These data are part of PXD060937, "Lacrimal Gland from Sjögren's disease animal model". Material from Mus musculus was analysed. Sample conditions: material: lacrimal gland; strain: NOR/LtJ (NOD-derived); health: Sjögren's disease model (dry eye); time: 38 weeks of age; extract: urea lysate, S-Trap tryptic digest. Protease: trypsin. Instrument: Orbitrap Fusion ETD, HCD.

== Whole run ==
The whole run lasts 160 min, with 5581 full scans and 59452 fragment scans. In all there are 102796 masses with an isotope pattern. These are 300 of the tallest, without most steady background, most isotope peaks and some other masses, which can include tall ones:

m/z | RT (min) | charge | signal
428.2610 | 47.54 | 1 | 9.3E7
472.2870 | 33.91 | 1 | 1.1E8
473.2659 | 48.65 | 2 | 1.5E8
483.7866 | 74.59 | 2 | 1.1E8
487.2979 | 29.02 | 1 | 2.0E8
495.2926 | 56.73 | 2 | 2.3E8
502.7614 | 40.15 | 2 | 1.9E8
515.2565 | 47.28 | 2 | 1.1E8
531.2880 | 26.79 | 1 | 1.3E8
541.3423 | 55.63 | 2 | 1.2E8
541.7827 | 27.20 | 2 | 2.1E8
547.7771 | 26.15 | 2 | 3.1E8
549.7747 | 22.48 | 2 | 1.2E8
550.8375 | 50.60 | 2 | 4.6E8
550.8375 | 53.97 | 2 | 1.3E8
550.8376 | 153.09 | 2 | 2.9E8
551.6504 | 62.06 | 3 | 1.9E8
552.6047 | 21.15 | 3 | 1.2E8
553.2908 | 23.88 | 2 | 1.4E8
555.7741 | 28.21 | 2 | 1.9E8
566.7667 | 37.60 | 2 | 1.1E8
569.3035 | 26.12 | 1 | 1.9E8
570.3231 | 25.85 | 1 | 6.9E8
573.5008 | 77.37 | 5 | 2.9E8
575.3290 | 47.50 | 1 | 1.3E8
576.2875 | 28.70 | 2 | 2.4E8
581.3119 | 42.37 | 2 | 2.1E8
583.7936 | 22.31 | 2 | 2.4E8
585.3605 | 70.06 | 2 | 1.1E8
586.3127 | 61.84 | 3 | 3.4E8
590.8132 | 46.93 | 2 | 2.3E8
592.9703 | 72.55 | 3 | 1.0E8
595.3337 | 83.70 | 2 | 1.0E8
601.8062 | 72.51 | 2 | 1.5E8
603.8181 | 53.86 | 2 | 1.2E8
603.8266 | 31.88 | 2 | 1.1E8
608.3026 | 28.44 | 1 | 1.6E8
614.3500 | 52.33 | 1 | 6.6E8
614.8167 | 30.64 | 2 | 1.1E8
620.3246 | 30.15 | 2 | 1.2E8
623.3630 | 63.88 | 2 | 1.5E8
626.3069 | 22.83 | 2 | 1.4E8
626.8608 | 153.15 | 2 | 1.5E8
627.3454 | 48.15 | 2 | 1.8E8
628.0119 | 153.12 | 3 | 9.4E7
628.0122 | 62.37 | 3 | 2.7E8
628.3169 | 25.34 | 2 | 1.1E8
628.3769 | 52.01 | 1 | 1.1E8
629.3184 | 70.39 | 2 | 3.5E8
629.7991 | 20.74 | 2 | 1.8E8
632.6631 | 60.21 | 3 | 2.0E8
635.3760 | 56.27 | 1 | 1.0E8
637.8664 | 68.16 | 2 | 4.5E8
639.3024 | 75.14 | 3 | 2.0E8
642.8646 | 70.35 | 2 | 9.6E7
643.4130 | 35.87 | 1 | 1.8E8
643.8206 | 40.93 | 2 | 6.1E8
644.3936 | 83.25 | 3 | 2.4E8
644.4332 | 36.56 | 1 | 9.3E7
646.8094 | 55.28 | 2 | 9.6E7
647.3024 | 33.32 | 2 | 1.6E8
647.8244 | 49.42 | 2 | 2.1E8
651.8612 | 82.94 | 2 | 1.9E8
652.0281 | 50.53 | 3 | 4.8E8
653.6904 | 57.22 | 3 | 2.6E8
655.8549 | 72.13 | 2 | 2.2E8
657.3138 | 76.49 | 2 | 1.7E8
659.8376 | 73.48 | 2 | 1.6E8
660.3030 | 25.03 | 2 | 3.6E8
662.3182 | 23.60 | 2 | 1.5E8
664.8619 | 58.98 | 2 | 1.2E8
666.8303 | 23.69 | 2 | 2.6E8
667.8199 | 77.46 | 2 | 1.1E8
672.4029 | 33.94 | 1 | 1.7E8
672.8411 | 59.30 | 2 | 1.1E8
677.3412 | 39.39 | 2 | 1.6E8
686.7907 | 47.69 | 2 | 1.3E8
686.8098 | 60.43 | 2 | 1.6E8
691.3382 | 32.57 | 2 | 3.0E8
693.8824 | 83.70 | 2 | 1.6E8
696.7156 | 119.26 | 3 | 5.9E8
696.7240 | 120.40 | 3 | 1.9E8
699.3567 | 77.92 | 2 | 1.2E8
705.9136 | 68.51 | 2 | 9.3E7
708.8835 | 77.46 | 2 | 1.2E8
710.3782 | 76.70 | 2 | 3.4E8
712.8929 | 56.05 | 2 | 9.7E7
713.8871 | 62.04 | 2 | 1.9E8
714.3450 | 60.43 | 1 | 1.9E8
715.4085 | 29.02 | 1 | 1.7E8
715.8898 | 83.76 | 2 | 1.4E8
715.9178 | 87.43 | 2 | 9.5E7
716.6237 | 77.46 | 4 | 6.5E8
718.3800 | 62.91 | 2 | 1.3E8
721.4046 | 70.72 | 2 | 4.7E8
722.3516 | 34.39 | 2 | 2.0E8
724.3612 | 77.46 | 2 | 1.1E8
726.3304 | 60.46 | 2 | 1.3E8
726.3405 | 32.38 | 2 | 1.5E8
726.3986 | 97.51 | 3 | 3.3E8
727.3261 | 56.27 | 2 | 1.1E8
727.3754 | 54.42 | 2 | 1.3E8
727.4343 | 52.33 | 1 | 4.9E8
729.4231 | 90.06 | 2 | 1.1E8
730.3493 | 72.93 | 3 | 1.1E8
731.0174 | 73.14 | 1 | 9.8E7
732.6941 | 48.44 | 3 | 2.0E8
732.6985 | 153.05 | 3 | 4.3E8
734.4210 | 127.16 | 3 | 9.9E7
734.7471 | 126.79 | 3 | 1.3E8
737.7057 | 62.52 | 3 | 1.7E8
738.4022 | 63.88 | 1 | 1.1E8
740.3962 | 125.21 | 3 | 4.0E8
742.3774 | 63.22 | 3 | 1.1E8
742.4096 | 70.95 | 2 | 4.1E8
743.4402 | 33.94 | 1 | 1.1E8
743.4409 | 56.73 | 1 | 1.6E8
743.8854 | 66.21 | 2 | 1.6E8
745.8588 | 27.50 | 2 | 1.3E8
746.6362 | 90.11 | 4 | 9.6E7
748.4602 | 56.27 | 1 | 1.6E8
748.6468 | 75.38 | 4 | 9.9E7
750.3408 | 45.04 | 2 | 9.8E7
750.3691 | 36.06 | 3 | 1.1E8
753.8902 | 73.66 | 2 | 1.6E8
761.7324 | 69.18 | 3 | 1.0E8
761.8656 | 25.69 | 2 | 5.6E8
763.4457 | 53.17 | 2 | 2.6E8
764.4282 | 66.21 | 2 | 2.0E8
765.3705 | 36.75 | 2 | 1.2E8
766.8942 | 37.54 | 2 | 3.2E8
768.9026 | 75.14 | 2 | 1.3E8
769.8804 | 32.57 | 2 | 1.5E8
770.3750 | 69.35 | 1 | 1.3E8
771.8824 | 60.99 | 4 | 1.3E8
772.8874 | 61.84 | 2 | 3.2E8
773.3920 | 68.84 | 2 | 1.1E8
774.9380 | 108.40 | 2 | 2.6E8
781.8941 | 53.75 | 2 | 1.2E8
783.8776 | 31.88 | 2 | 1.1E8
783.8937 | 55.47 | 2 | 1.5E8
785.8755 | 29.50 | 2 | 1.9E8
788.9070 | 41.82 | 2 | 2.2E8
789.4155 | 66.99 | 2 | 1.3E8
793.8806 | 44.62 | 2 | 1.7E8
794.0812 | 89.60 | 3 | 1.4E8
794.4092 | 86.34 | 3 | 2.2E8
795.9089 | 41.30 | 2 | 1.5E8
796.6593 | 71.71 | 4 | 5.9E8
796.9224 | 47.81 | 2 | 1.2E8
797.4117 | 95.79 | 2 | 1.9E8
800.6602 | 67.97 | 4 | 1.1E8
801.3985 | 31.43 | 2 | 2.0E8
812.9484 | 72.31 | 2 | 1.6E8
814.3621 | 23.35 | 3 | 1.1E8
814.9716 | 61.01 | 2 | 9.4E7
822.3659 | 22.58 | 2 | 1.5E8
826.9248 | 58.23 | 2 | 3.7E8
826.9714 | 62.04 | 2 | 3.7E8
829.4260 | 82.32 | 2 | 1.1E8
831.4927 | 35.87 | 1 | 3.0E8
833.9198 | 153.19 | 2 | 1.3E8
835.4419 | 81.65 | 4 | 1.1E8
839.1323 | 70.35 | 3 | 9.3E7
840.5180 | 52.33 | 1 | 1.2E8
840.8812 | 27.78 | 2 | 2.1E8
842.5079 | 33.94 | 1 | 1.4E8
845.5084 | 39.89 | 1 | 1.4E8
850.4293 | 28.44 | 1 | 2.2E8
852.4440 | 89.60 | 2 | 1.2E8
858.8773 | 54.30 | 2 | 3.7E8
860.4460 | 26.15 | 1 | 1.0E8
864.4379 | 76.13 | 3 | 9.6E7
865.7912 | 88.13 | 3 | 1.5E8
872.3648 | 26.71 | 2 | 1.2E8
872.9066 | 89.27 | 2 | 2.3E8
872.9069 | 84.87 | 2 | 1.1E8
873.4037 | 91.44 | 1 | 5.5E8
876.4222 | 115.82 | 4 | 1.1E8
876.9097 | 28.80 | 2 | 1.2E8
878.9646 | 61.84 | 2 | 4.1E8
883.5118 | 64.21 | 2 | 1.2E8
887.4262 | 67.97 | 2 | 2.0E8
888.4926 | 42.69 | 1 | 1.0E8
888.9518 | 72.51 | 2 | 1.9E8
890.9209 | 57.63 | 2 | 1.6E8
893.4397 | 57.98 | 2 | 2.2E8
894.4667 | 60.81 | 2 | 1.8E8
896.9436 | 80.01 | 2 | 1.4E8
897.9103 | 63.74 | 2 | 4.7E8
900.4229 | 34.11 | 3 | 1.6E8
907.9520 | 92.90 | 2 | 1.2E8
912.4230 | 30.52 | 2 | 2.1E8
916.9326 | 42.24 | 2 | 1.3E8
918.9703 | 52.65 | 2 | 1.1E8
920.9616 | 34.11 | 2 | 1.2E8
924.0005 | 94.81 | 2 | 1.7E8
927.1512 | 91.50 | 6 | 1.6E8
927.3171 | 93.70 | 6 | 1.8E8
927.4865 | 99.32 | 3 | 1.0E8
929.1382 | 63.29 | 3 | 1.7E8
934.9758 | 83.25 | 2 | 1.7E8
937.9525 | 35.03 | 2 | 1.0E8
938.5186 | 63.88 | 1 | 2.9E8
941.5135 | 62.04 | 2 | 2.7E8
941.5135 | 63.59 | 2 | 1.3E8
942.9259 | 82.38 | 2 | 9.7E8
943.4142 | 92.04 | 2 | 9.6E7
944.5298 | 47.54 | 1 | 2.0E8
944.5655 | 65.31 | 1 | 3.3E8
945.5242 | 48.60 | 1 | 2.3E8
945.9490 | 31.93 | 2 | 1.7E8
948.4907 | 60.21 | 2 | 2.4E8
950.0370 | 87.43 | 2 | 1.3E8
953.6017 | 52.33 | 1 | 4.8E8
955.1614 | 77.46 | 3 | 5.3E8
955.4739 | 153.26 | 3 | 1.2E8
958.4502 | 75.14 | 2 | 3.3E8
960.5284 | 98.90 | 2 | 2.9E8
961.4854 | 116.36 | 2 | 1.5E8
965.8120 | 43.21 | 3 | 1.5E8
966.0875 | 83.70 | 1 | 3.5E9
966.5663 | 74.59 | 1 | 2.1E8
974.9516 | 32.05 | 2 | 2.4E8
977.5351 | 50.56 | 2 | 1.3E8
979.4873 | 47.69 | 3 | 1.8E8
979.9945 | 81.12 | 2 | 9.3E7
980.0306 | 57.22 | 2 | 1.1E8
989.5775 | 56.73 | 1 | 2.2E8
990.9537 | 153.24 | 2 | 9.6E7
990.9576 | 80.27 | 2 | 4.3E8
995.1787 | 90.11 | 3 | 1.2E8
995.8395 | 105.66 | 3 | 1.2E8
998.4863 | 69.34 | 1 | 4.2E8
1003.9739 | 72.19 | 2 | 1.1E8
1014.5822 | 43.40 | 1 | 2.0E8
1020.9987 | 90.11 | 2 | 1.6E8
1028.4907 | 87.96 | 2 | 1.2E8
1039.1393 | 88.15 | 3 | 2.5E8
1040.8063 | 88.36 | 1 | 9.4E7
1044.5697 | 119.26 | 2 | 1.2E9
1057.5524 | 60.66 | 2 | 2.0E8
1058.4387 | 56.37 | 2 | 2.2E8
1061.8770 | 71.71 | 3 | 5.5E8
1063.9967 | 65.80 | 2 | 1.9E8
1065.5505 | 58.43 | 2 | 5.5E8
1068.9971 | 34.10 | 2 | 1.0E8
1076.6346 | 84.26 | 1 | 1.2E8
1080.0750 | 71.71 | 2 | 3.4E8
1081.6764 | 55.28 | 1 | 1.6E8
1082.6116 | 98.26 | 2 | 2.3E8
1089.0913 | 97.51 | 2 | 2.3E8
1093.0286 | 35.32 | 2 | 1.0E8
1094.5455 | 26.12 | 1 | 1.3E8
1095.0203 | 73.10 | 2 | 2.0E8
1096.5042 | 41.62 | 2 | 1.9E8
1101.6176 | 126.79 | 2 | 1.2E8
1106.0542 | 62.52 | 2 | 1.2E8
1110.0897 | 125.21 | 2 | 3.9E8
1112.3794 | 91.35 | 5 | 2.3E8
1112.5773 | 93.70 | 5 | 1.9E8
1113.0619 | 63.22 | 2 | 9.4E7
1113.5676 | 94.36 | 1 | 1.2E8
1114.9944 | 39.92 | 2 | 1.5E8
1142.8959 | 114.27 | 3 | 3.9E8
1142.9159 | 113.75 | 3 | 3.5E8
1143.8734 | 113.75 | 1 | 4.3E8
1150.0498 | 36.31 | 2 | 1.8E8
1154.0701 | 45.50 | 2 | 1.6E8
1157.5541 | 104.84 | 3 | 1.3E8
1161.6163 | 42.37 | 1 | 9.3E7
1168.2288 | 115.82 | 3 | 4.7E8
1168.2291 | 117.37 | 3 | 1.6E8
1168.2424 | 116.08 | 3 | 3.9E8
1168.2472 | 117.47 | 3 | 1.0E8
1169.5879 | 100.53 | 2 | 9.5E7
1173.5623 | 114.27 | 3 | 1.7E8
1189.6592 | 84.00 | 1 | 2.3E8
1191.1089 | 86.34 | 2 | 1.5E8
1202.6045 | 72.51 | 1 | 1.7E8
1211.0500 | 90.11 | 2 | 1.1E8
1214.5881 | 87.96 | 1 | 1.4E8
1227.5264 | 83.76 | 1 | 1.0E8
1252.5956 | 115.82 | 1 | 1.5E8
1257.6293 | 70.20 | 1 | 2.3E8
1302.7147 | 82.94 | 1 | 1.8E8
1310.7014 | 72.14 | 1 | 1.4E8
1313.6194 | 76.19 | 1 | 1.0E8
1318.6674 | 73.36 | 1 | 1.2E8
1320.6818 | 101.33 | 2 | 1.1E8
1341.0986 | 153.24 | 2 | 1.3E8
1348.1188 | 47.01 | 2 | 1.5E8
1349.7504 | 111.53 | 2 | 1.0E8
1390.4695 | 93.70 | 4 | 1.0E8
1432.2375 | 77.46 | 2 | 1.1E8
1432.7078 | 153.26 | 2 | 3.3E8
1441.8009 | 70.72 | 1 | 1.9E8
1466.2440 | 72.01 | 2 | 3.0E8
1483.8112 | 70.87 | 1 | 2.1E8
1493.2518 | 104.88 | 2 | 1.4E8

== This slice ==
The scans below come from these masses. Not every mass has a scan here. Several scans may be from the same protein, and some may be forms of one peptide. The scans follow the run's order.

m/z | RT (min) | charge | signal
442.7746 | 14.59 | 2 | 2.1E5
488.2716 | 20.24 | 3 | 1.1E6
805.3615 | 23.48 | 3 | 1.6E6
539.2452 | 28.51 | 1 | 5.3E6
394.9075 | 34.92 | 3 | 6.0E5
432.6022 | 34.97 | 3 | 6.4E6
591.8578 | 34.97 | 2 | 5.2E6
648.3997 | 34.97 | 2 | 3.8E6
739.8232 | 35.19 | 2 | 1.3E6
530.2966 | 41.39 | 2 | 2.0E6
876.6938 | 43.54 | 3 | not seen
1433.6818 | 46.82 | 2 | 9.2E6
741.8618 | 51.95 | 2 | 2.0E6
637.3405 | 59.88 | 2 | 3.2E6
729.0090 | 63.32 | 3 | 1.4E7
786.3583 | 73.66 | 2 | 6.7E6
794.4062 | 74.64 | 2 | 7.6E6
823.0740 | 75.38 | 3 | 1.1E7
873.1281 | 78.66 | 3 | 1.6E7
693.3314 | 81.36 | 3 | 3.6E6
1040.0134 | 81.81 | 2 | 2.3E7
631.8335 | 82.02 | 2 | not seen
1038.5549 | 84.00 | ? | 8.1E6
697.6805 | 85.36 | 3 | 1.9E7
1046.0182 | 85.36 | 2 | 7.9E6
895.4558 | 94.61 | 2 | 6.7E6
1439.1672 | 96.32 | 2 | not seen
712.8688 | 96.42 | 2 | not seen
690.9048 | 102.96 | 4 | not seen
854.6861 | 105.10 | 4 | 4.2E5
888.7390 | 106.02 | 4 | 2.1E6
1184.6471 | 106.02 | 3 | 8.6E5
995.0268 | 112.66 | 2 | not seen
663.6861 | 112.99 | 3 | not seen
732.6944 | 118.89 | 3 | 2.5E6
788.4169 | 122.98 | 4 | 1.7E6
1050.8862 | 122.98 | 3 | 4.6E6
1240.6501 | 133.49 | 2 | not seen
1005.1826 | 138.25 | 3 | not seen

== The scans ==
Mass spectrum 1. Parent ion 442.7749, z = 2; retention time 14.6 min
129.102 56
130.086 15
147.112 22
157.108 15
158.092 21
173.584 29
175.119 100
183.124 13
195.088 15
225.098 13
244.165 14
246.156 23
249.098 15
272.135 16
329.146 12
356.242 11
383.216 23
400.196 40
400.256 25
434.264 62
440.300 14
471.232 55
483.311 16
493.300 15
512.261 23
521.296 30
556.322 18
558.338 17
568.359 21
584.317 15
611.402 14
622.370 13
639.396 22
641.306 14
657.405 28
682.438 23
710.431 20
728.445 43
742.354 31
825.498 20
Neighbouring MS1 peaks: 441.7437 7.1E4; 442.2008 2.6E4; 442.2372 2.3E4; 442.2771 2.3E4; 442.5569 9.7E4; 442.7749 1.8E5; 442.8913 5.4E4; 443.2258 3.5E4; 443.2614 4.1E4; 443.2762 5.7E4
Ion assignments: {"175.119": "y1", "246.156": "y2", "558.338": "y5", "657.405": "y6", "728.445": "y7", "440.300": "b4", "568.359": "b5", "639.396": "b6", "710.431": "b7", "157.108": "y1-18", "158.092": "y1-17", "622.370": "b6-17", "611.402": "a6", "682.438": "a7", "434.264": "parent-17^2"}
Best hit: RAVLQAAR
Probability correct: 0.99
Close rivals: none in contention
Probable second peptide in the scan: RDQALTEEHAR (3+, m/z 442.56): b2 272.135, y3 383.216, b3 400.196, b4 471.232, y4 512.261, b5 584.317, y5 641.306, y6 742.354

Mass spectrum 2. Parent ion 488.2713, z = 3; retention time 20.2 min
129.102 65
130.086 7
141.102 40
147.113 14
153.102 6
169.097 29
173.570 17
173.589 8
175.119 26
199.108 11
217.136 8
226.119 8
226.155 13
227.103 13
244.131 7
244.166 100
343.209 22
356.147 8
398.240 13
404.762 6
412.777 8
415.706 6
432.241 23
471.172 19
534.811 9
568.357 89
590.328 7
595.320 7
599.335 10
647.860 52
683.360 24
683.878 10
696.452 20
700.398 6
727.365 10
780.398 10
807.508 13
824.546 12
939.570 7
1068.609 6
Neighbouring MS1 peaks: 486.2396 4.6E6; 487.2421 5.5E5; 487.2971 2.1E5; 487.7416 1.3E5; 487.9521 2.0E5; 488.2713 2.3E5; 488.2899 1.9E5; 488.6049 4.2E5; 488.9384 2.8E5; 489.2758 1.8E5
Ion assignments: {"175.119": "y1", "343.209": "y3", "568.357": "y5", "696.452": "y6", "824.546": "y7", "412.777": "y7^2", "939.570": "y8", "1068.609": "y9", "534.811": "y9^2", "599.335": "y10^2", "647.860": "y11^2", "432.241": "y11^3", "169.097": "b2", "590.328": "y10-18^2", "141.102": "a2", "199.108": "internal PE-28", "226.155": "internal KP", "227.103": "internal PE", "244.131": "internal DK", "356.147": "internal PEE", "471.172": "internal PEED", "727.365": "internal PEEDKK"}
Best hit: PAPEEDKKPKPAR
Probability correct: 0.99
Close rivals: none in contention

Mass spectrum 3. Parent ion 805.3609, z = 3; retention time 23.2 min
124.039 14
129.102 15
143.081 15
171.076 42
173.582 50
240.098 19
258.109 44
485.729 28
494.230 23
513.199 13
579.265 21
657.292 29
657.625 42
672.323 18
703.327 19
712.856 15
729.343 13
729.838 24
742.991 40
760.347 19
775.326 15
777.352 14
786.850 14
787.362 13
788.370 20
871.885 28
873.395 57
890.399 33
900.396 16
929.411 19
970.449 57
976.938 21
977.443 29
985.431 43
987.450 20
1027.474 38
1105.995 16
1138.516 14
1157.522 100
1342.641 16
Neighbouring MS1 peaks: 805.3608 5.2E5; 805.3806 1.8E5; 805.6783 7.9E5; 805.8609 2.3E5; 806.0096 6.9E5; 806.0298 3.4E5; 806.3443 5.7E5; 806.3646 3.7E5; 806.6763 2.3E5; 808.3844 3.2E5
Ion assignments: no ion series assigned
Best hit: no peptide assigned

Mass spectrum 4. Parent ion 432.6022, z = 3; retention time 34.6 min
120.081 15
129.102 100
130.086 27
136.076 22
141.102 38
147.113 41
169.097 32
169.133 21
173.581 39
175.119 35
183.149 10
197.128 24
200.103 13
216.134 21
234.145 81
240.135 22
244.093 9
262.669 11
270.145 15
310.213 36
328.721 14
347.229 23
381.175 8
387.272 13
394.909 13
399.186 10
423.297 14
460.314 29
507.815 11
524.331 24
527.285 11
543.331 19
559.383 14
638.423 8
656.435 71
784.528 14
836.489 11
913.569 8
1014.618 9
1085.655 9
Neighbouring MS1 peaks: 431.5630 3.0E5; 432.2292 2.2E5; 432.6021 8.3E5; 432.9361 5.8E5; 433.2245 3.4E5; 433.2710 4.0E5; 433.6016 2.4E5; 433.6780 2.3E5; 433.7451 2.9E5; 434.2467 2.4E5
Ion assignments: {"147.113": "y1", "234.145": "y2", "347.229": "y3", "460.314": "y4", "559.383": "y5", "656.435": "y6", "328.721": "y6^2", "784.528": "y7", "913.569": "y8", "1014.618": "y9", "507.815": "y9^2", "1085.655": "y10", "543.331": "y10^2", "394.909": "y11^3", "836.489": "b8", "129.102": "y1-18", "130.086": "y1-17", "216.134": "y2-18", "638.423": "y6-18", "183.149": "a2", "141.102": "internal PA-28", "169.097": "internal PA", "169.133": "internal PV-28", "197.128": "internal PV", "270.145": "internal PAT", "310.213": "internal PVL", "399.186": "internal PATE", "423.297": "internal PVLL", "527.285": "internal PATEK"}
Best hit: LPATEKPVLLSK
Probability correct: 0.99
Close rivals: none in contention

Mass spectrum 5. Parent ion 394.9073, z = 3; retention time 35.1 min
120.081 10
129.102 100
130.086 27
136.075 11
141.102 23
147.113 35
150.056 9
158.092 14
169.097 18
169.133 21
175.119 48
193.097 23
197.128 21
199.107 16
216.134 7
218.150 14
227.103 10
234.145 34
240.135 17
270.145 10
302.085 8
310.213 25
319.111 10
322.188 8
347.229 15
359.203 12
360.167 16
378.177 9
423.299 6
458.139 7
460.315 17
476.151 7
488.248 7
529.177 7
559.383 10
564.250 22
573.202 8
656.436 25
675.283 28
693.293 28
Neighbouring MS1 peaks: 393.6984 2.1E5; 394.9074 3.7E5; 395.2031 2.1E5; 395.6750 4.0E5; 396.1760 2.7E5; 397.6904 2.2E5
Against scan 4, the neutral mass is about 113.08 Da lighter. Shared peaks include that scan's y1, y2, y3, y4, y5 and y6.
Ion assignments: {"147.113": "y1", "234.145": "y2", "347.229": "y3", "460.315": "y4", "559.383": "y5", "656.436": "y6", "169.097": "b2", "270.145": "b3", "129.102": "y1-18", "130.086": "y1-17", "216.134": "y2-18", "141.102": "a2", "310.213": "internal PVL", "423.299": "internal PVLL"}
Best hit: PATEKPVLLSK
Probability correct: 0.99
Close rivals: none in contention

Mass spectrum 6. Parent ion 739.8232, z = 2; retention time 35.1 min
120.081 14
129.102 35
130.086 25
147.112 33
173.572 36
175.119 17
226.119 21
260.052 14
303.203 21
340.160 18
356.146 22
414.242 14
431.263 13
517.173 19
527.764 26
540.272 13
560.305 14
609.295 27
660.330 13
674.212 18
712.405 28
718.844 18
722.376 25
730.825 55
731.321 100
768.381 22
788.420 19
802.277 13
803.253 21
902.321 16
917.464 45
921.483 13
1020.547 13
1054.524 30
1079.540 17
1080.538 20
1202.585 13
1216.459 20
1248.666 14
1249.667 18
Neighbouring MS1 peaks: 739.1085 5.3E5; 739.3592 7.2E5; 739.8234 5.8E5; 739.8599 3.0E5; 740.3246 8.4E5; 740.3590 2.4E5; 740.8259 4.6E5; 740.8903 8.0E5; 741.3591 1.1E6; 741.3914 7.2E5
Ion assignments: {"147.112": "y1", "303.203": "y3", "431.263": "y4", "560.305": "y5", "788.420": "y7", "917.464": "y8", "1054.524": "y9", "527.764": "y9^2", "129.102": "y1-18", "130.086": "y1-17", "414.242": "y4-17", "260.052": "b2-18", "674.212": "b5-17", "802.277": "b6-18", "803.253": "b6-17", "902.321": "b7-17", "1216.459": "b10-17", "730.825": "parent-18^2", "731.321": "parent-17^2", "120.081": "imm. F"}
Best hit: QC[+45.9877]FHEEVEQGVK
Probability correct: 0.99
Close rivals: none in contention

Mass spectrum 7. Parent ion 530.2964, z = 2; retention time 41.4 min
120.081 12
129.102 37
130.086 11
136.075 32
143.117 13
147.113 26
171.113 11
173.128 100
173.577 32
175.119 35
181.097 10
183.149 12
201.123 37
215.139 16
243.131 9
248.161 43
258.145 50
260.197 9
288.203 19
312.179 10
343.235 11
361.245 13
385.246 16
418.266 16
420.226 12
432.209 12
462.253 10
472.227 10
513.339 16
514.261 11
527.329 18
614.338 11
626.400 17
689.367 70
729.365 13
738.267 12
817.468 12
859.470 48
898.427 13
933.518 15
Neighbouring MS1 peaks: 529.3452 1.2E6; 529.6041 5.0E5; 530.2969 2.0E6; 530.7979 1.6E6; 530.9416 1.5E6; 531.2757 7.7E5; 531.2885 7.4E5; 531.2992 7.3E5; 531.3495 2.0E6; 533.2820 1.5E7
Ion assignments: {"147.113": "y1", "420.226": "y4", "689.367": "y7", "859.470": "y9", "201.123": "b2", "258.145": "b3", "129.102": "y1-18", "130.086": "y1-17", "173.128": "a2", "143.117": "internal GL-28", "171.113": "internal GL"}
Best hit: TVGLPTAMAAK
Probability correct: 0.99
Close rivals: none in contention

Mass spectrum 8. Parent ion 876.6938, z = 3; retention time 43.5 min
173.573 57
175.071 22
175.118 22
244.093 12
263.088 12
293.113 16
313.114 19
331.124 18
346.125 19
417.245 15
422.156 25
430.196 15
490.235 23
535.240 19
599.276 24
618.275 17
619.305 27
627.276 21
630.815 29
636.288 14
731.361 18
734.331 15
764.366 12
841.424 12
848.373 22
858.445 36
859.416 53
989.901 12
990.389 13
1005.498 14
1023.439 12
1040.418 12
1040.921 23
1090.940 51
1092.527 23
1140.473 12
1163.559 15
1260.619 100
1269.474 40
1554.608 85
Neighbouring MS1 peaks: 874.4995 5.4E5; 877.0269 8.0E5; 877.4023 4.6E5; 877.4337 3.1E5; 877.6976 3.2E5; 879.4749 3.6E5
Ion assignments: {"175.118": "y1", "417.245": "y3", "619.305": "y5", "734.331": "y6", "1269.474": "y11", "1554.608": "y14", "989.901": "y18^2", "1040.418": "y19^2", "1090.940": "y20^2", "1140.473": "y21^2", "175.071": "b2", "244.093": "b3-18", "331.124": "b4-18", "430.196": "b5-18", "848.373": "b9-18", "1040.921": "y19^2 iso1"}
Best hit: SSSSVTTSEAHPSTPC[+45.9877]SSDDSDLER
Probability correct: 0.99
Close rivals: none in contention

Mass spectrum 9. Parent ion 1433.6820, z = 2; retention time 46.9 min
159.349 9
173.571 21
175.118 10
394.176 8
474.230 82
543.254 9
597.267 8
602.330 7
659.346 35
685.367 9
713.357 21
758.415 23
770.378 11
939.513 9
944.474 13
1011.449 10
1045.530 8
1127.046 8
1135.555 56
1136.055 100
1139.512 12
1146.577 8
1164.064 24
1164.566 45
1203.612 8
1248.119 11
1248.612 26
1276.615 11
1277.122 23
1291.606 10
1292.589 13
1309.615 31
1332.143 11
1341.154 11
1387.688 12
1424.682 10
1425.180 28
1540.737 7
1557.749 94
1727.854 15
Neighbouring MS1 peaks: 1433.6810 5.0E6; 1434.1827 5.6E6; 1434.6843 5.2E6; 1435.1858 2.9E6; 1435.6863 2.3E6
Ion assignments: {"175.118": "y1", "474.230": "y4", "602.330": "y5", "659.346": "y6", "758.415": "y7", "944.474": "y9", "1045.530": "y10", "1146.577": "y11", "1203.612": "y12", "1387.688": "y14", "1557.749": "y16", "1727.854": "y18", "1135.555": "y23^2", "1164.064": "y24^2", "1248.119": "y26^2", "1276.615": "y27^2", "597.267": "b7", "1011.449": "b11", "1139.512": "b12", "1309.615": "b14", "1540.737": "y16-17", "770.378": "y16-18^2", "1127.046": "y23-17^2", "1332.143": "y28-17^2", "1291.606": "b14-18", "1292.589": "b14-17", "1424.682": "parent-18^2", "1425.180": "parent-17^2", "543.254": "internal PP[+15.9949]GFQ", "1136.055": "y23^2 iso1", "1164.566": "y24^2 iso1", "1248.612": "y26^2 iso1", "1277.122": "y27^2 iso1"}
Best hit: GEQGPAGPP[+15.9949]GFQGLP[+15.9949]GPSGTTGEVGKP[+15.9949]GER
Probability correct: 0.70
Close rivals: none in contention

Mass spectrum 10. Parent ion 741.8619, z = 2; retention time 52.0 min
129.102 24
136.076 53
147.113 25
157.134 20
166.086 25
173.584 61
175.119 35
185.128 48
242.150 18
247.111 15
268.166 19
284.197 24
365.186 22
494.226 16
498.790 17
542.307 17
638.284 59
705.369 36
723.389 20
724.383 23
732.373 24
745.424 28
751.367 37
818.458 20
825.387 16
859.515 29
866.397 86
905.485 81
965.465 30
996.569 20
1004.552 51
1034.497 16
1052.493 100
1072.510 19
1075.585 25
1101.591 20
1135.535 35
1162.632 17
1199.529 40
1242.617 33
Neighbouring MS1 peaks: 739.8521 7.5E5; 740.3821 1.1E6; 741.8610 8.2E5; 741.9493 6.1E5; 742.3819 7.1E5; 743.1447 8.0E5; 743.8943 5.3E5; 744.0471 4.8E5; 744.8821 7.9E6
Ion assignments: {"147.113": "y1", "365.186": "y3", "494.226": "y4", "638.284": "y6", "751.367": "y7", "866.397": "y8", "965.465": "y9", "1052.493": "y10", "1199.529": "y11", "185.128": "b2", "284.197": "b3", "129.102": "y1-18", "1034.497": "y10-18", "1135.535": "y11-64", "157.134": "a2", "247.111": "internal VM[+15.9949]"}
Best hit: LAVM[+15.9949]SVDLGSESMK
Probability correct: 0.99
Close rivals: none in contention

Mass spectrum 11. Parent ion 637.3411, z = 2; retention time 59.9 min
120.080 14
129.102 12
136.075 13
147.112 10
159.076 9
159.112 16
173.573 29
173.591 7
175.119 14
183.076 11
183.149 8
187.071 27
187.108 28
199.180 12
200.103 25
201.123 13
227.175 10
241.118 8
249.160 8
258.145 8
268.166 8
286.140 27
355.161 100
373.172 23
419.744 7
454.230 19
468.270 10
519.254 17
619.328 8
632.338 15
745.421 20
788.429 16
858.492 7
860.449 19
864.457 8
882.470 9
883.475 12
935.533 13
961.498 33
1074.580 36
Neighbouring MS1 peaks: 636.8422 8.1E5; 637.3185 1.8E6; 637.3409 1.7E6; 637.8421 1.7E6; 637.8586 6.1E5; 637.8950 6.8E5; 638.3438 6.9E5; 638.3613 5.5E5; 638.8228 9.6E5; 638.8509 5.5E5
Ion assignments: {"175.119": "y1", "519.254": "y4", "632.338": "y5", "745.421": "y6", "860.449": "y7", "961.498": "y8", "1074.580": "y9", "200.103": "b2", "183.076": "b2-17"}
Best hit: AQLTDLLSEQR
Probability correct: 0.99
Close rivals: none in contention

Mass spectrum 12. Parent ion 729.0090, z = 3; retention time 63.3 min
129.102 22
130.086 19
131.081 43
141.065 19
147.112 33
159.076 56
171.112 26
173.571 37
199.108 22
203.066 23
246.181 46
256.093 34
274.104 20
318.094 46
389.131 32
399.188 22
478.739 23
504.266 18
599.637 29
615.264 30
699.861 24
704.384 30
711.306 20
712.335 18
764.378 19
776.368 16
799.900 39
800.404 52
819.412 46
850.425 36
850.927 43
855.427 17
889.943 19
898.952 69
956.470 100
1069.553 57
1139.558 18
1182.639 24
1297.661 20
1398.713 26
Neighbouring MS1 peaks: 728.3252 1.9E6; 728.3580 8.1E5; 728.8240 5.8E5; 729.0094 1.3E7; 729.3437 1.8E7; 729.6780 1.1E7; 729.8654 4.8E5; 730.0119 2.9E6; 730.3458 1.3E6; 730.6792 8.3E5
Ion assignments: no ion series assigned
Best hit: unassigned

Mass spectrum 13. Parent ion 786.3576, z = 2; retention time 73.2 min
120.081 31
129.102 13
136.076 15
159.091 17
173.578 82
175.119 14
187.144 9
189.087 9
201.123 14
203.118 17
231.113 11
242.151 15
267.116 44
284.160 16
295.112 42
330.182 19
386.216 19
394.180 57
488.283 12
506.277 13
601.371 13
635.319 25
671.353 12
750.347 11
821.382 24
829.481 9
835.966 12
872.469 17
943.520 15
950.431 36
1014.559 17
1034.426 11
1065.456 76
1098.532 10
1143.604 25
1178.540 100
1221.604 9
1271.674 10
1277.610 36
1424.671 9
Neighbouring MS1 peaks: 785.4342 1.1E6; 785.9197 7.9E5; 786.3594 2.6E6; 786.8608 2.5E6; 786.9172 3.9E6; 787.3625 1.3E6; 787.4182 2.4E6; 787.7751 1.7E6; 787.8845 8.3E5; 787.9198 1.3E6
Ion assignments: {"175.119": "y1", "506.277": "y4", "635.319": "y5", "750.347": "y6", "821.382": "y7", "950.431": "y8", "1065.456": "y9", "1178.540": "y10", "1277.610": "y11", "1424.671": "y12", "295.112": "b2", "394.180": "b3", "231.113": "b2-64", "330.182": "b3-64", "267.116": "a2", "201.123": "internal LS", "120.081": "imm. F"}
Best hit: M[+15.9949]FVLDEADEMLSR
Probability correct: 0.99
Close rivals: none in contention
Probable second peptide in the scan: STLQEANDILNNLK (2+, m/z 786.92): b2 189.087, y4 488.283, y5 601.371, y7 829.481, y8 943.520, y9 1014.559, y10 1143.604

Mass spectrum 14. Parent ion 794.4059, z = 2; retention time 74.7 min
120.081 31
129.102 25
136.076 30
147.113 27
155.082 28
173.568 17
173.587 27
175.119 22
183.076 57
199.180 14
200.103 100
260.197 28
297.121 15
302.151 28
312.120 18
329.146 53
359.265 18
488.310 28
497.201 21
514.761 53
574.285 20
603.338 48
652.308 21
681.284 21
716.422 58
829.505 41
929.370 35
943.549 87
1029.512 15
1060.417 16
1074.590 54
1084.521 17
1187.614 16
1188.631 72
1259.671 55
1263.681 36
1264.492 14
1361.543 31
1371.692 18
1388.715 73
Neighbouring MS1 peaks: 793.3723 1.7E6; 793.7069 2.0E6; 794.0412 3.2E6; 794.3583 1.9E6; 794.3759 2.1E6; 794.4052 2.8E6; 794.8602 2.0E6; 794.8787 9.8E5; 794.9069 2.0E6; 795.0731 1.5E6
Ion assignments: {"147.113": "y1", "260.197": "y2", "359.265": "y3", "488.310": "y4", "603.338": "y5", "716.422": "y6", "829.505": "y7", "943.549": "y8", "1074.590": "y9", "1188.631": "y10", "1259.671": "y11", "1388.715": "y12", "200.103": "b2", "329.146": "b3", "129.102": "y1-18", "1371.692": "y12-17", "183.076": "b2-17", "312.120": "b3-17", "497.201": "b5-17"}
Best hit: AQEANMNLLDEVLK
Probability correct: 0.99
Close rivals: none in contention

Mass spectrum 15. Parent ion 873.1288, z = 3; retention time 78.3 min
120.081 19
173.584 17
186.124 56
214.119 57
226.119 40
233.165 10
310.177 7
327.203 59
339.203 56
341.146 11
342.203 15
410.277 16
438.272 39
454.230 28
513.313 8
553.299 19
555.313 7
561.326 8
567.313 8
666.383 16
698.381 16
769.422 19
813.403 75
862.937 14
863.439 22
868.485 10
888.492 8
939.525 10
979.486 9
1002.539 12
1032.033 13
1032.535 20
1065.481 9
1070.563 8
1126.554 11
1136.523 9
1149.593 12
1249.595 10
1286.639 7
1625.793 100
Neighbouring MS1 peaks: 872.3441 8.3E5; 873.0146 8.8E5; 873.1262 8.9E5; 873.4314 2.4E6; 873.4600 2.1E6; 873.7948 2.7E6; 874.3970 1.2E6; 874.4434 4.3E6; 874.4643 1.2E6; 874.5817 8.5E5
Ion assignments: {"561.326": "y5", "698.381": "y6", "769.422": "y7", "868.485": "y8", "939.525": "y9", "1070.563": "y10", "1286.639": "y12", "1625.793": "y17", "813.403": "y17^2", "862.937": "y18^2", "1032.033": "y21^2", "214.119": "b2", "327.203": "b3", "555.313": "b5", "310.177": "b3-17", "186.124": "a2", "226.119": "internal PQ", "339.203": "internal PQL", "341.146": "internal DPQ", "342.203": "internal LLD", "438.272": "internal PQLV", "454.230": "internal LDPQ", "863.439": "y18^2 iso1", "1032.535": "y21^2 iso1"}
Best hit: NVLLDPQLVPGGGASEMAVAHALTEK
Probability correct: 0.90
Close rivals: none in contention

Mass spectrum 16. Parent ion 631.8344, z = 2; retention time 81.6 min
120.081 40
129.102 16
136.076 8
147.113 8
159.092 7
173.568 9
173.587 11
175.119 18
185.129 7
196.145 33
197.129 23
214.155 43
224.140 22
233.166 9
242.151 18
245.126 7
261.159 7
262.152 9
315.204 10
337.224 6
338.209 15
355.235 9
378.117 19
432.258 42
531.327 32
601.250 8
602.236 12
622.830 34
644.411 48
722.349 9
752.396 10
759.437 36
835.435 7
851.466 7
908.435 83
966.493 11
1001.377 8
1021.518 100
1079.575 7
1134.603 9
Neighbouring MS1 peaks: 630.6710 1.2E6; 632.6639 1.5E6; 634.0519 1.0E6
Ion assignments: {"175.119": "y1", "262.152": "y2", "432.258": "y4", "531.327": "y5", "644.411": "y6", "759.437": "y7", "908.435": "y8", "1021.518": "y9", "1134.603": "y10", "242.151": "b2", "355.235": "b3", "245.126": "y2-17", "224.140": "b2-18", "337.224": "b3-18", "338.209": "b3-17", "601.250": "b5-18", "602.236": "b5-17", "214.155": "a2", "622.830": "parent-18^2", "378.117": "internal LC[+45.9877]D"}
Best hit: QLLC[+45.9877]DLVGISR
Probability correct: 0.99
Close rivals: none in contention

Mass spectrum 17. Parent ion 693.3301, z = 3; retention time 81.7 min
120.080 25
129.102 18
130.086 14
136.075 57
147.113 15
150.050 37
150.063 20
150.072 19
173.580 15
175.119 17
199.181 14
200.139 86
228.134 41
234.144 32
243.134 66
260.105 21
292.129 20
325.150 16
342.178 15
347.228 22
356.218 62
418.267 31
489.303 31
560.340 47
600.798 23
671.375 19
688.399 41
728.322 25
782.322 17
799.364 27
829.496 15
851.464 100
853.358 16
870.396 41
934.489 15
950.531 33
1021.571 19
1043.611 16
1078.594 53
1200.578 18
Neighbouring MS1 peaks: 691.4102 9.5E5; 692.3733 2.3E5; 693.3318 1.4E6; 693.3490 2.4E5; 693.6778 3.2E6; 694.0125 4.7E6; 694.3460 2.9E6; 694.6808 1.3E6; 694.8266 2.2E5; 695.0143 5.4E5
Ion assignments: no ion series assigned
Best hit: unidentified

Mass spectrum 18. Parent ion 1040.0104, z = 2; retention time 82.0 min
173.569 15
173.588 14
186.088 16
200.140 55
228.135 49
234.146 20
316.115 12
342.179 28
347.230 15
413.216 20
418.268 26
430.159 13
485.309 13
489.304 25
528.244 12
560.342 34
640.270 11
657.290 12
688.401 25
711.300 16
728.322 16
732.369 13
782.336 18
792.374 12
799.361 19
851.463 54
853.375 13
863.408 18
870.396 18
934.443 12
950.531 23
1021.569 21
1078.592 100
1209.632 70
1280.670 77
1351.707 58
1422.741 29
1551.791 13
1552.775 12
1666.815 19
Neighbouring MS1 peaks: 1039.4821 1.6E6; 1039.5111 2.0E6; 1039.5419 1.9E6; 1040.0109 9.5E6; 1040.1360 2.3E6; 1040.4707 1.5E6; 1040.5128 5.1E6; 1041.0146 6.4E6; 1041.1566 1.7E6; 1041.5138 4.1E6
Ion assignments: {"234.146": "y2", "347.230": "y3", "418.268": "y4", "489.304": "y5", "560.342": "y6", "688.401": "y7", "851.463": "y8", "950.531": "y9", "1021.569": "y10", "1078.592": "y11", "1209.632": "y12", "1280.670": "y13", "1351.707": "y14", "1422.741": "y15", "1551.791": "y16", "1666.815": "y17", "228.135": "b2", "342.179": "b3", "413.216": "b4", "528.244": "b5", "657.290": "b6", "728.322": "b7", "799.361": "b8", "870.396": "b9", "711.300": "b7-17", "782.336": "b8-17", "853.375": "b9-17", "200.140": "a2", "186.088": "internal NA", "316.115": "internal ADE", "430.159": "internal NADE"}
Best hit: NINADEAAAMGAVYQAAALSK
Probability correct: 0.99
Close rivals: none in contention

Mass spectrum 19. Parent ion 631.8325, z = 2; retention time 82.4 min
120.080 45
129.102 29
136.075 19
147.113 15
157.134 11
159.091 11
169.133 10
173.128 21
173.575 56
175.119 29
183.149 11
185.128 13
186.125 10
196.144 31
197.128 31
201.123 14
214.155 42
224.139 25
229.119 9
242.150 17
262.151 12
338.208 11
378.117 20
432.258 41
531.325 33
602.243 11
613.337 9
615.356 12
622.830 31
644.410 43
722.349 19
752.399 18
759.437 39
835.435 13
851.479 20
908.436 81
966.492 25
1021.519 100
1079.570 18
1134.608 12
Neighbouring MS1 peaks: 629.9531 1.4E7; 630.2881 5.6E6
Same precursor as scan 16. Recurring here: scan 16's y2, y4, y5, y6, y7, y8, y9 and y10.
Ion assignments: {"175.119": "y1", "262.151": "y2", "432.258": "y4", "531.325": "y5", "644.410": "y6", "759.437": "y7", "908.436": "y8", "1021.519": "y9", "1134.608": "y10", "242.150": "b2", "224.139": "b2-18", "338.208": "b3-17", "214.155": "a2", "622.830": "parent-18^2", "173.128": "internal IS-28", "201.123": "internal IS", "229.119": "internal DL", "378.117": "internal LC[+45.9877]D"}
Best hit: QLLC[+45.9877]DLVGISR
Probability correct: 0.99
Close rivals: none in contention

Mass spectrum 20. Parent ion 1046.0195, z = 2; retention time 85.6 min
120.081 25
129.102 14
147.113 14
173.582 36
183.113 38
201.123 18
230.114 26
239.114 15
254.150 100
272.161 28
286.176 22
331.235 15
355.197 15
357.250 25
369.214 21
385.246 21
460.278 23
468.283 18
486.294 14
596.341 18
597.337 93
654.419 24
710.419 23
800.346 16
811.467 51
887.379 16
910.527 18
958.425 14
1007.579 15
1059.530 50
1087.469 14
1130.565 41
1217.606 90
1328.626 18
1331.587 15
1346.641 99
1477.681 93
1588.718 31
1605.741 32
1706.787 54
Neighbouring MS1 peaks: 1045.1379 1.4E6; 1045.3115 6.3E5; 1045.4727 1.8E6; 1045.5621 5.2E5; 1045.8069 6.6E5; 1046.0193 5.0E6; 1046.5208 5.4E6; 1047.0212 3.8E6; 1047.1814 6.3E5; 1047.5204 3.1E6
Ion assignments: {"147.113": "y1", "331.235": "y3", "460.278": "y4", "597.337": "y5", "710.419": "y6", "811.467": "y7", "910.527": "y8", "1059.530": "y9", "1130.565": "y10", "1217.606": "y11", "1346.641": "y12", "1477.681": "y13", "1605.741": "y14", "1706.787": "y15", "201.123": "b2", "272.161": "b3", "385.246": "b4", "486.294": "b5", "129.102": "y1-18", "1328.626": "y12-18", "1588.718": "y14-17", "183.113": "b2-18", "254.150": "b3-18", "468.283": "b5-18", "596.341": "b6-18", "357.250": "a4", "230.114": "internal TQ", "286.176": "internal TAL"}
Best hit: VTALTQMESAC[+45.9877]VTIHEALK
Probability correct: 0.99
Close rivals: none in contention

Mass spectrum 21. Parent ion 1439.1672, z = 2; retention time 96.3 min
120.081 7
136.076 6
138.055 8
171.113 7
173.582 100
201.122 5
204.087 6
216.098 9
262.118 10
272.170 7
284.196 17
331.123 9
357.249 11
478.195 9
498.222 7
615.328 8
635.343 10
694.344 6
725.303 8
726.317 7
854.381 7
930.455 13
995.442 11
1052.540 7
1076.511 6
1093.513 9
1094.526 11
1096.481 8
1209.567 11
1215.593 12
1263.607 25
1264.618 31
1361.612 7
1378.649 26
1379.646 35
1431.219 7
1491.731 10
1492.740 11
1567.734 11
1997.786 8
Ion assignments: {"272.170": "y2", "615.328": "y5", "930.455": "y7", "1093.513": "y8", "1263.607": "y10", "1378.649": "y11", "1491.731": "y12", "262.118": "b2", "478.195": "b4", "1361.612": "y11-17", "725.303": "internal PYTTC[+45.9877]L", "120.081": "imm. F", "136.076": "imm. Y", "1094.526": "y8 iso1", "1264.618": "y10 iso1", "1379.646": "y11 iso1", "1492.740": "y12 iso1"}
Best hit: FNTDIAPYTTC[+45.9877]LIN[+0.9840]GIYWEQNTPR
Probability correct: 0.90
Close rivals: none in contention

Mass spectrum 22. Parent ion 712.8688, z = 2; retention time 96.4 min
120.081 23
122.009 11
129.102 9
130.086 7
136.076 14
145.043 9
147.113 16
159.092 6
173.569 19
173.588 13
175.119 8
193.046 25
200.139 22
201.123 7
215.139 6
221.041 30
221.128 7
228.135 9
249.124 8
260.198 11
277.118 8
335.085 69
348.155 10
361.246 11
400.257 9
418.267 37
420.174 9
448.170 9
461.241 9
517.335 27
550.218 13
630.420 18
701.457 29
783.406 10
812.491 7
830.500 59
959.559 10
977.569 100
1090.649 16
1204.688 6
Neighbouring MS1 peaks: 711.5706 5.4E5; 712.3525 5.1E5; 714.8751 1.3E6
Ion assignments: {"147.113": "y1", "260.198": "y2", "361.246": "y3", "418.267": "y4", "517.335": "y5", "630.420": "y6", "701.457": "y7", "830.500": "y8", "977.569": "y9", "1090.649": "y10", "1204.688": "y11", "221.041": "b2", "335.085": "b3", "448.170": "b4", "129.102": "y1-18", "130.086": "y1-17", "400.257": "y4-18", "812.491": "y8-18", "959.559": "y9-18", "122.009": "a1", "193.046": "a2", "420.174": "a4", "200.139": "internal NL-28", "215.139": "internal TL", "228.135": "internal NL", "249.124": "internal FE-28", "277.118": "internal FE", "348.155": "internal FEA", "461.241": "internal LFEA", "120.081": "imm. F"}
Best hit: C[+45.9877]ANLFEALVGTLK
Probability correct: 0.99
Close rivals: none in contention

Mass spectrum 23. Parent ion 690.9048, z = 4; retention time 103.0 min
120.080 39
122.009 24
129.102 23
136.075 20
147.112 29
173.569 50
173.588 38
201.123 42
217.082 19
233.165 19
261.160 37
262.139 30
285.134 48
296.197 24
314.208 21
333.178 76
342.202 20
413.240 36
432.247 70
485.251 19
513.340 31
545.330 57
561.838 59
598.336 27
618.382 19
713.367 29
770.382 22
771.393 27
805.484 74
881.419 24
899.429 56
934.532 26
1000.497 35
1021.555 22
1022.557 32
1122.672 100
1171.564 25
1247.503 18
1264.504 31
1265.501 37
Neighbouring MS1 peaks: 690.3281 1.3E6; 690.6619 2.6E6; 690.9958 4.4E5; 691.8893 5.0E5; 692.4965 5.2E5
Ion assignments: {"147.112": "y1", "513.340": "y5", "1122.672": "y10", "561.838": "y10^2", "618.382": "y11^2", "1000.497": "b9", "129.102": "y1-18", "201.123": "y2-17", "296.197": "internal PVV", "314.208": "internal ISL", "342.202": "internal LVE", "136.075": "imm. Y"}
Best hit: LQSLVESQDLVISLLPYVLHPVVAK
Probability correct: 0.60
Close rivals: none in contention
Probable second peptide in the scan: FHTVIDGEC[+45.9877]SEIFLVADK (3+, m/z 690.33): y2 262.139, b2 285.134, y3 333.178, y4 432.247, b4 485.251, y5 545.330, b5 598.336, b6 713.367, b7 770.382, y7 805.484, b8 899.429, y8 934.532, y9 1021.555, b11 1264.504

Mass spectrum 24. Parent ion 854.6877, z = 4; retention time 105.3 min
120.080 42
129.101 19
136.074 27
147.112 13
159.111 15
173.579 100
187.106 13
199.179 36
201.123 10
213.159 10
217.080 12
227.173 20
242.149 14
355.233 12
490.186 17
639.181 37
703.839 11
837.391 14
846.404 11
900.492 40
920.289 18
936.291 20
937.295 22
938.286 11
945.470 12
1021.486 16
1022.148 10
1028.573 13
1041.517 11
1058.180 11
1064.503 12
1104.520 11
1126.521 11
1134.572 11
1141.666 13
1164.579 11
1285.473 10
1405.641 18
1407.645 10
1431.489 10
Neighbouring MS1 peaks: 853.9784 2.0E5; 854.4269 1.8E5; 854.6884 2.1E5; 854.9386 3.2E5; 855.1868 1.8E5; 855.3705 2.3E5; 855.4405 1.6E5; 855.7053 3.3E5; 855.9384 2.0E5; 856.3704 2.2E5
Ion assignments: {"147.112": "y1", "900.492": "y8", "1028.573": "y9", "1141.666": "y10", "227.173": "b2", "355.233": "b3", "129.101": "y1-18", "1405.641": "b23-17^2", "199.179": "a2", "136.074": "imm. Y"}
Best hit: ILQMEEEYIHQLC[+45.9877]EDIIQLKPDVVITEK
Probability correct: 0.60
Close rivals: none in contention

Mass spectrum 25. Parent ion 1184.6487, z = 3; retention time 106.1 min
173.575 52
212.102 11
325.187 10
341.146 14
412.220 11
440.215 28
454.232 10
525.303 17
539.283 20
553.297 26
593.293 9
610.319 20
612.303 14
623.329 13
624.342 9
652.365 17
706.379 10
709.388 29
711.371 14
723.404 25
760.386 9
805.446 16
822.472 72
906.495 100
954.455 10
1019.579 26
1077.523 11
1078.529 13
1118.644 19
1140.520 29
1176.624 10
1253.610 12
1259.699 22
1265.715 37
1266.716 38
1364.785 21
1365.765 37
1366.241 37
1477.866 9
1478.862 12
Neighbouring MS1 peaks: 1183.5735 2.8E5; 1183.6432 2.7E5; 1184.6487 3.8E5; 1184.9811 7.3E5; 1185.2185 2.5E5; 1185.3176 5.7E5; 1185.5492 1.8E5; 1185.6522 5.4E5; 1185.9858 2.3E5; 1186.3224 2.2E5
Ion assignments: {"906.495": "y7", "1019.579": "y8", "1118.644": "y9", "1265.715": "y10", "1364.785": "y11", "1477.866": "y12", "454.232": "b4", "553.297": "b5", "652.365": "b6", "723.404": "b7", "822.472": "b8", "706.379": "b7-17", "805.446": "b8-17", "525.303": "a5", "212.102": "internal PN", "325.187": "internal PNL", "341.146": "internal PEN", "412.220": "internal PNLS", "440.215": "internal PENV", "539.283": "internal PENVV", "610.319": "internal PENVVA", "612.303": "internal PNLSEA", "623.329": "internal PHQFI", "760.386": "internal PHQFIH", "1266.716": "y10 iso1", "1478.862": "y12 iso1"}
Best hit: LPENVVAVPNLSEAVQDADLLVFVIPHQFIHK
Probability correct: 0.90
Close rivals: none in contention

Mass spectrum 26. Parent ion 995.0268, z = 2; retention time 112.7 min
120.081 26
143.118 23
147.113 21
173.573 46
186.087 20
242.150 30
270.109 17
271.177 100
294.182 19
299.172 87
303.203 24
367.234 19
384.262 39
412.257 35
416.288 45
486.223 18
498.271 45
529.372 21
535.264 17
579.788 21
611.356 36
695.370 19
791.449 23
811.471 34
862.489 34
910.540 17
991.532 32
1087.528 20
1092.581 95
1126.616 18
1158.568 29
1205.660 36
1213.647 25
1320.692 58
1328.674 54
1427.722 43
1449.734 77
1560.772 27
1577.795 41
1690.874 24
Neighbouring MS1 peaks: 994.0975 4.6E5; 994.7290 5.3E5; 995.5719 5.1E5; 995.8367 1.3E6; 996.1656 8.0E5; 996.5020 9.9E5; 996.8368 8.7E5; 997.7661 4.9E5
Ion assignments: {"147.113": "y1", "303.203": "y3", "416.288": "y4", "529.372": "y5", "791.449": "y7", "862.489": "y8", "991.532": "y9", "1092.581": "y10", "1205.660": "y11", "1320.692": "y12", "1449.734": "y13", "1577.795": "y14", "1690.874": "y15", "186.087": "b3", "299.172": "b4", "412.257": "b5", "1560.772": "y14-17", "271.177": "a4", "384.262": "a5", "242.150": "internal LQ", "486.223": "internal LQED"}
Best hit: AGGILQEDITEAC[+45.9877]LILGVK
Probability correct: 0.99
Close rivals: none in contention
Probable second peptide in the scan: TGPAATTLSDTAAAESLVDSSEVTVIGFFK (3+, m/z 995.83): y2 294.182, y4 498.271, y5 611.356, y7 811.471, y8 910.540, b12 1087.528, y10 1126.616, b13 1158.568, y11 1213.647, y12 1328.674

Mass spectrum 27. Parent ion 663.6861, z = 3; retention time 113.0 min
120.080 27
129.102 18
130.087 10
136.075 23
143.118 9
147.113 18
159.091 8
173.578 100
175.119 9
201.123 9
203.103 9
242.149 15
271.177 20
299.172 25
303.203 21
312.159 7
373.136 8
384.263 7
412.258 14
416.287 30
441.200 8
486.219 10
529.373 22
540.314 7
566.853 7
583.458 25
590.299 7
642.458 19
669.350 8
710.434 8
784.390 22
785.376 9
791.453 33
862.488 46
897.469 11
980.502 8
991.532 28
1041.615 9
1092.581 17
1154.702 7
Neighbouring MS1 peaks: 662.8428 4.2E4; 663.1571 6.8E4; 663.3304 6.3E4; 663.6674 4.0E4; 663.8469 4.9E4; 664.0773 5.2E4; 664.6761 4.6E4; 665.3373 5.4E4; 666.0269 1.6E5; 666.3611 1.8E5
Same neutral mass as scan 26, in a different charge state and at about the same time. The peaks in common include scan 26's y1, y3, y4, y5, y7, y8, y9 and y10.
Ion assignments: {"147.113": "y1", "303.203": "y3", "416.287": "y4", "529.373": "y5", "642.458": "y6", "791.453": "y7", "862.488": "y8", "991.532": "y9", "1092.581": "y10", "299.172": "b4", "412.258": "b5", "540.314": "b6", "669.350": "b7", "784.390": "b8", "897.469": "b9", "129.102": "y1-18", "130.087": "y1-17", "980.502": "b10-18", "271.177": "a4", "384.263": "a5", "242.149": "internal LQ", "373.136": "internal QED", "486.219": "internal LQED"}
Best hit: AGGILQEDITEAC[+45.9877]LILGVK
Probability correct: 0.99
Close rivals: none in contention

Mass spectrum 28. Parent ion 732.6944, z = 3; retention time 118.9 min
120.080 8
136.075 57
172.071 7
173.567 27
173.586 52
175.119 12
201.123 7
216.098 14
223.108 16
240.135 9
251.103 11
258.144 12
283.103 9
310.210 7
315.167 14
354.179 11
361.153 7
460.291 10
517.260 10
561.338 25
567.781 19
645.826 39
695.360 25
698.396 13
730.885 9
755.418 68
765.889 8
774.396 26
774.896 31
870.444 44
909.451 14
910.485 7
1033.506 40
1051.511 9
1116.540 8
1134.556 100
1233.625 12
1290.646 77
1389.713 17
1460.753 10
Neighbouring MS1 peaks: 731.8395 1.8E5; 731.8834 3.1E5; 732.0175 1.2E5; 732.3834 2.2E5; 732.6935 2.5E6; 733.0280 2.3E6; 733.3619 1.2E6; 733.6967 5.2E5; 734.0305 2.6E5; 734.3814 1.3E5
Ion assignments: no ion series assigned
Best hit: unidentified

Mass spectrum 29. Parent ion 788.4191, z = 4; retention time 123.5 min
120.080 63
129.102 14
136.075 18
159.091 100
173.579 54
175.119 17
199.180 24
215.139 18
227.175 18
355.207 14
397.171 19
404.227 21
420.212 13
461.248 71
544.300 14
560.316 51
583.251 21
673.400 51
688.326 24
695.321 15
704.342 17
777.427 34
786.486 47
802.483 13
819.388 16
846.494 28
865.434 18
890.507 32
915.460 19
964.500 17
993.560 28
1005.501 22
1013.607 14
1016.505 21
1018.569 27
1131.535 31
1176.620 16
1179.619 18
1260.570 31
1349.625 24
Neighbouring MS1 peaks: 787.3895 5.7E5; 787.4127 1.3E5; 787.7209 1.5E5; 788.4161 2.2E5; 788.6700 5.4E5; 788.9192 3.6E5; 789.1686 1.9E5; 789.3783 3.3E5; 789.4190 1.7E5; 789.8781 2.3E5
Ion assignments: {"175.119": "y1", "404.227": "y4", "461.248": "y5", "560.316": "y6", "673.400": "y7", "786.486": "y8", "1013.607": "y10", "777.427": "b8", "890.507": "b9", "1018.569": "b10"}
Best hit: VPGPVQQALQSAEM[+15.9949]SLDQIEQVILVGGATR
Probability correct: 0.90
Close rivals: none in contention

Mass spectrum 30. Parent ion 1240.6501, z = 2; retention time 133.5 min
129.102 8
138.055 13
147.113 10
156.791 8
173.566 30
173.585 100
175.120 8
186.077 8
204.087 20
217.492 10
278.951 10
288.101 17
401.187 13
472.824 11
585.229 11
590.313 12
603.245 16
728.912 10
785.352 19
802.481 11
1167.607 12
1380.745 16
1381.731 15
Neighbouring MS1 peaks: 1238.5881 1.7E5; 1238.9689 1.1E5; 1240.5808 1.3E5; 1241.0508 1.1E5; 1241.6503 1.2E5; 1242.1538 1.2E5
Ion assignments: {"147.113": "y1", "590.313": "y5", "802.481": "y7", "1380.745": "y12", "288.101": "b2", "401.187": "b3", "603.245": "b5", "129.102": "y1-18", "585.229": "b5-18", "785.352": "b7-18"}
Best hit: [+42.0106]-MNLDSLSLALSQISYLVDNLTK
Probability correct: 0.90
Close rivals: none in contention

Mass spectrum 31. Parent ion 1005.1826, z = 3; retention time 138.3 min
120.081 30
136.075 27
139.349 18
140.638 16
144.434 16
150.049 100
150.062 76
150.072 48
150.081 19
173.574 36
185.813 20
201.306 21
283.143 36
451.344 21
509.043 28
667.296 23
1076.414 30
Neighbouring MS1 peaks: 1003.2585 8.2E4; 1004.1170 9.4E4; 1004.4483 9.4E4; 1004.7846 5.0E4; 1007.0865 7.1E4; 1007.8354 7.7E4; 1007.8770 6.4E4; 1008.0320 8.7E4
Ion assignments: no ion series assigned
Best hit: no confident match

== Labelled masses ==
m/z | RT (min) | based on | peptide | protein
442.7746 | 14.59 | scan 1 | RAVLQAAR | Hyou1
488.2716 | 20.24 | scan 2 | PAPEEDKKPKPAR | Hyou1
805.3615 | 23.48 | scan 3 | unknown | -
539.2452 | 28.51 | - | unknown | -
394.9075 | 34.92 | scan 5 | PATEKPVLLSK | Hyou1
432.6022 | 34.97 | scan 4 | LPATEKPVLLSK | Hyou1
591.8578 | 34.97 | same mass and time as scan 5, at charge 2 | PATEKPVLLSK | Hyou1
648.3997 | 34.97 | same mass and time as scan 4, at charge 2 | LPATEKPVLLSK | Hyou1
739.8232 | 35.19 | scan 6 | QC[+45.9877]FHEEVEQGVK | Tmed3
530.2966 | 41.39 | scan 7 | TVGLPTAMAAK | Aass
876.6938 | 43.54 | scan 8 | SSSSVTTSEAHPSTPC[+45.9877]SSDDSDLER | Vasp
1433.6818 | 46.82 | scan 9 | GEQGPAGPP[+15.9949]GFQGLP[+15.9949]GPSGTTGEVGKP[+15.9949]GER (uncertain) | Col1a2, if the peptide is right
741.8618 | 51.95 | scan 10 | LAVM[+15.9949]SVDLGSESMK | Hyou1
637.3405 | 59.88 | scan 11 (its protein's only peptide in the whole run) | AQLTDLLSEQR | Rabep2 (rests on one peptide)
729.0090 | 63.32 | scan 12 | unknown | -
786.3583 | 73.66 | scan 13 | M[+15.9949]FVLDEADEMLSR | Eif4a1 (or a close relative)
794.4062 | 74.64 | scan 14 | AQEANMNLLDEVLK | Aass
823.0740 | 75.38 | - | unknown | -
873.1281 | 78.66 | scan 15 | NVLLDPQLVPGGGASEMAVAHALTEK | Cct3
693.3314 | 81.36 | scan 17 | unknown | -
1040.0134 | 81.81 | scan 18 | NINADEAAAMGAVYQAAALSK | Hyou1
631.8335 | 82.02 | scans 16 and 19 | QLLC[+45.9877]DLVGISR | Aass
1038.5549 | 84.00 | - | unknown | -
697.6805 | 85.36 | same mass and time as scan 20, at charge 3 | VTALTQMESAC[+45.9877]VTIHEALK | Tmed3
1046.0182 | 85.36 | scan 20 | VTALTQMESAC[+45.9877]VTIHEALK | Tmed3
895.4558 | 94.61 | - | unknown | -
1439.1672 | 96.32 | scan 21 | FNTDIAPYTTC[+45.9877]LIN[+0.9840]GIYWEQNTPR | Aass
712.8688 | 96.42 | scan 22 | C[+45.9877]ANLFEALVGTLK | Abracl
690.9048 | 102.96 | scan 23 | LQSLVESQDLVISLLPYVLHPVVAK (uncertain) | Aass, if the peptide is right
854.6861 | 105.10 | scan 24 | ILQMEEEYIHQLC[+45.9877]EDIIQLKPDVVITEK (uncertain) | Cct3, if the peptide is right
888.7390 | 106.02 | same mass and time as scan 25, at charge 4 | LPENVVAVPNLSEAVQDADLLVFVIPHQFIHK | Gpd1l
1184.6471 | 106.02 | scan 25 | LPENVVAVPNLSEAVQDADLLVFVIPHQFIHK | Gpd1l
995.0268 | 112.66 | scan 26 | AGGILQEDITEAC[+45.9877]LILGVK | Aass
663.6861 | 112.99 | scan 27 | AGGILQEDITEAC[+45.9877]LILGVK | Aass
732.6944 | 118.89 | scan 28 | unknown | -
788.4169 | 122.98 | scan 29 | VPGPVQQALQSAEM[+15.9949]SLDQIEQVILVGGATR | Hyou1
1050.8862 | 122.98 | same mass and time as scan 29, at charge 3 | VPGPVQQALQSAEM[+15.9949]SLDQIEQVILVGGATR | Hyou1
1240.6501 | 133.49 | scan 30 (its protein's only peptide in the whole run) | [+42.0106]-MNLDSLSLALSQISYLVDNLTK | Cnot1 (rests on one peptide)
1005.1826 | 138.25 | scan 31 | unknown | -

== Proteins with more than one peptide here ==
- Scans 1, 2, 4, 5, 10, 18 and 29: 7 peptides of Hypoxia up-regulated protein 1 (Hyou1, Q9JKR6). These scans cover residues 33-46, 186-193, 359-388, 408-428, 679-691 and 878-889 of its 999 residues.
- Scans 6 and 20: 2 peptides of Transmembrane emp24 domain-containing protein 3 (Tmed3, Q78IS1). These scans cover residues 43-54 and 138-156 of its 221 residues.
- Scans 7, 14, 16, 19, 21, 26 and 27: 5 peptides of Alpha-aminoadipic semialdehyde synthase, mitochondrial (Aass, Q99K67). These scans cover residues 75-93, 115-128, 295-318, 762-772 and 873-883 of its 926 residues. Scan 23 may belong here too.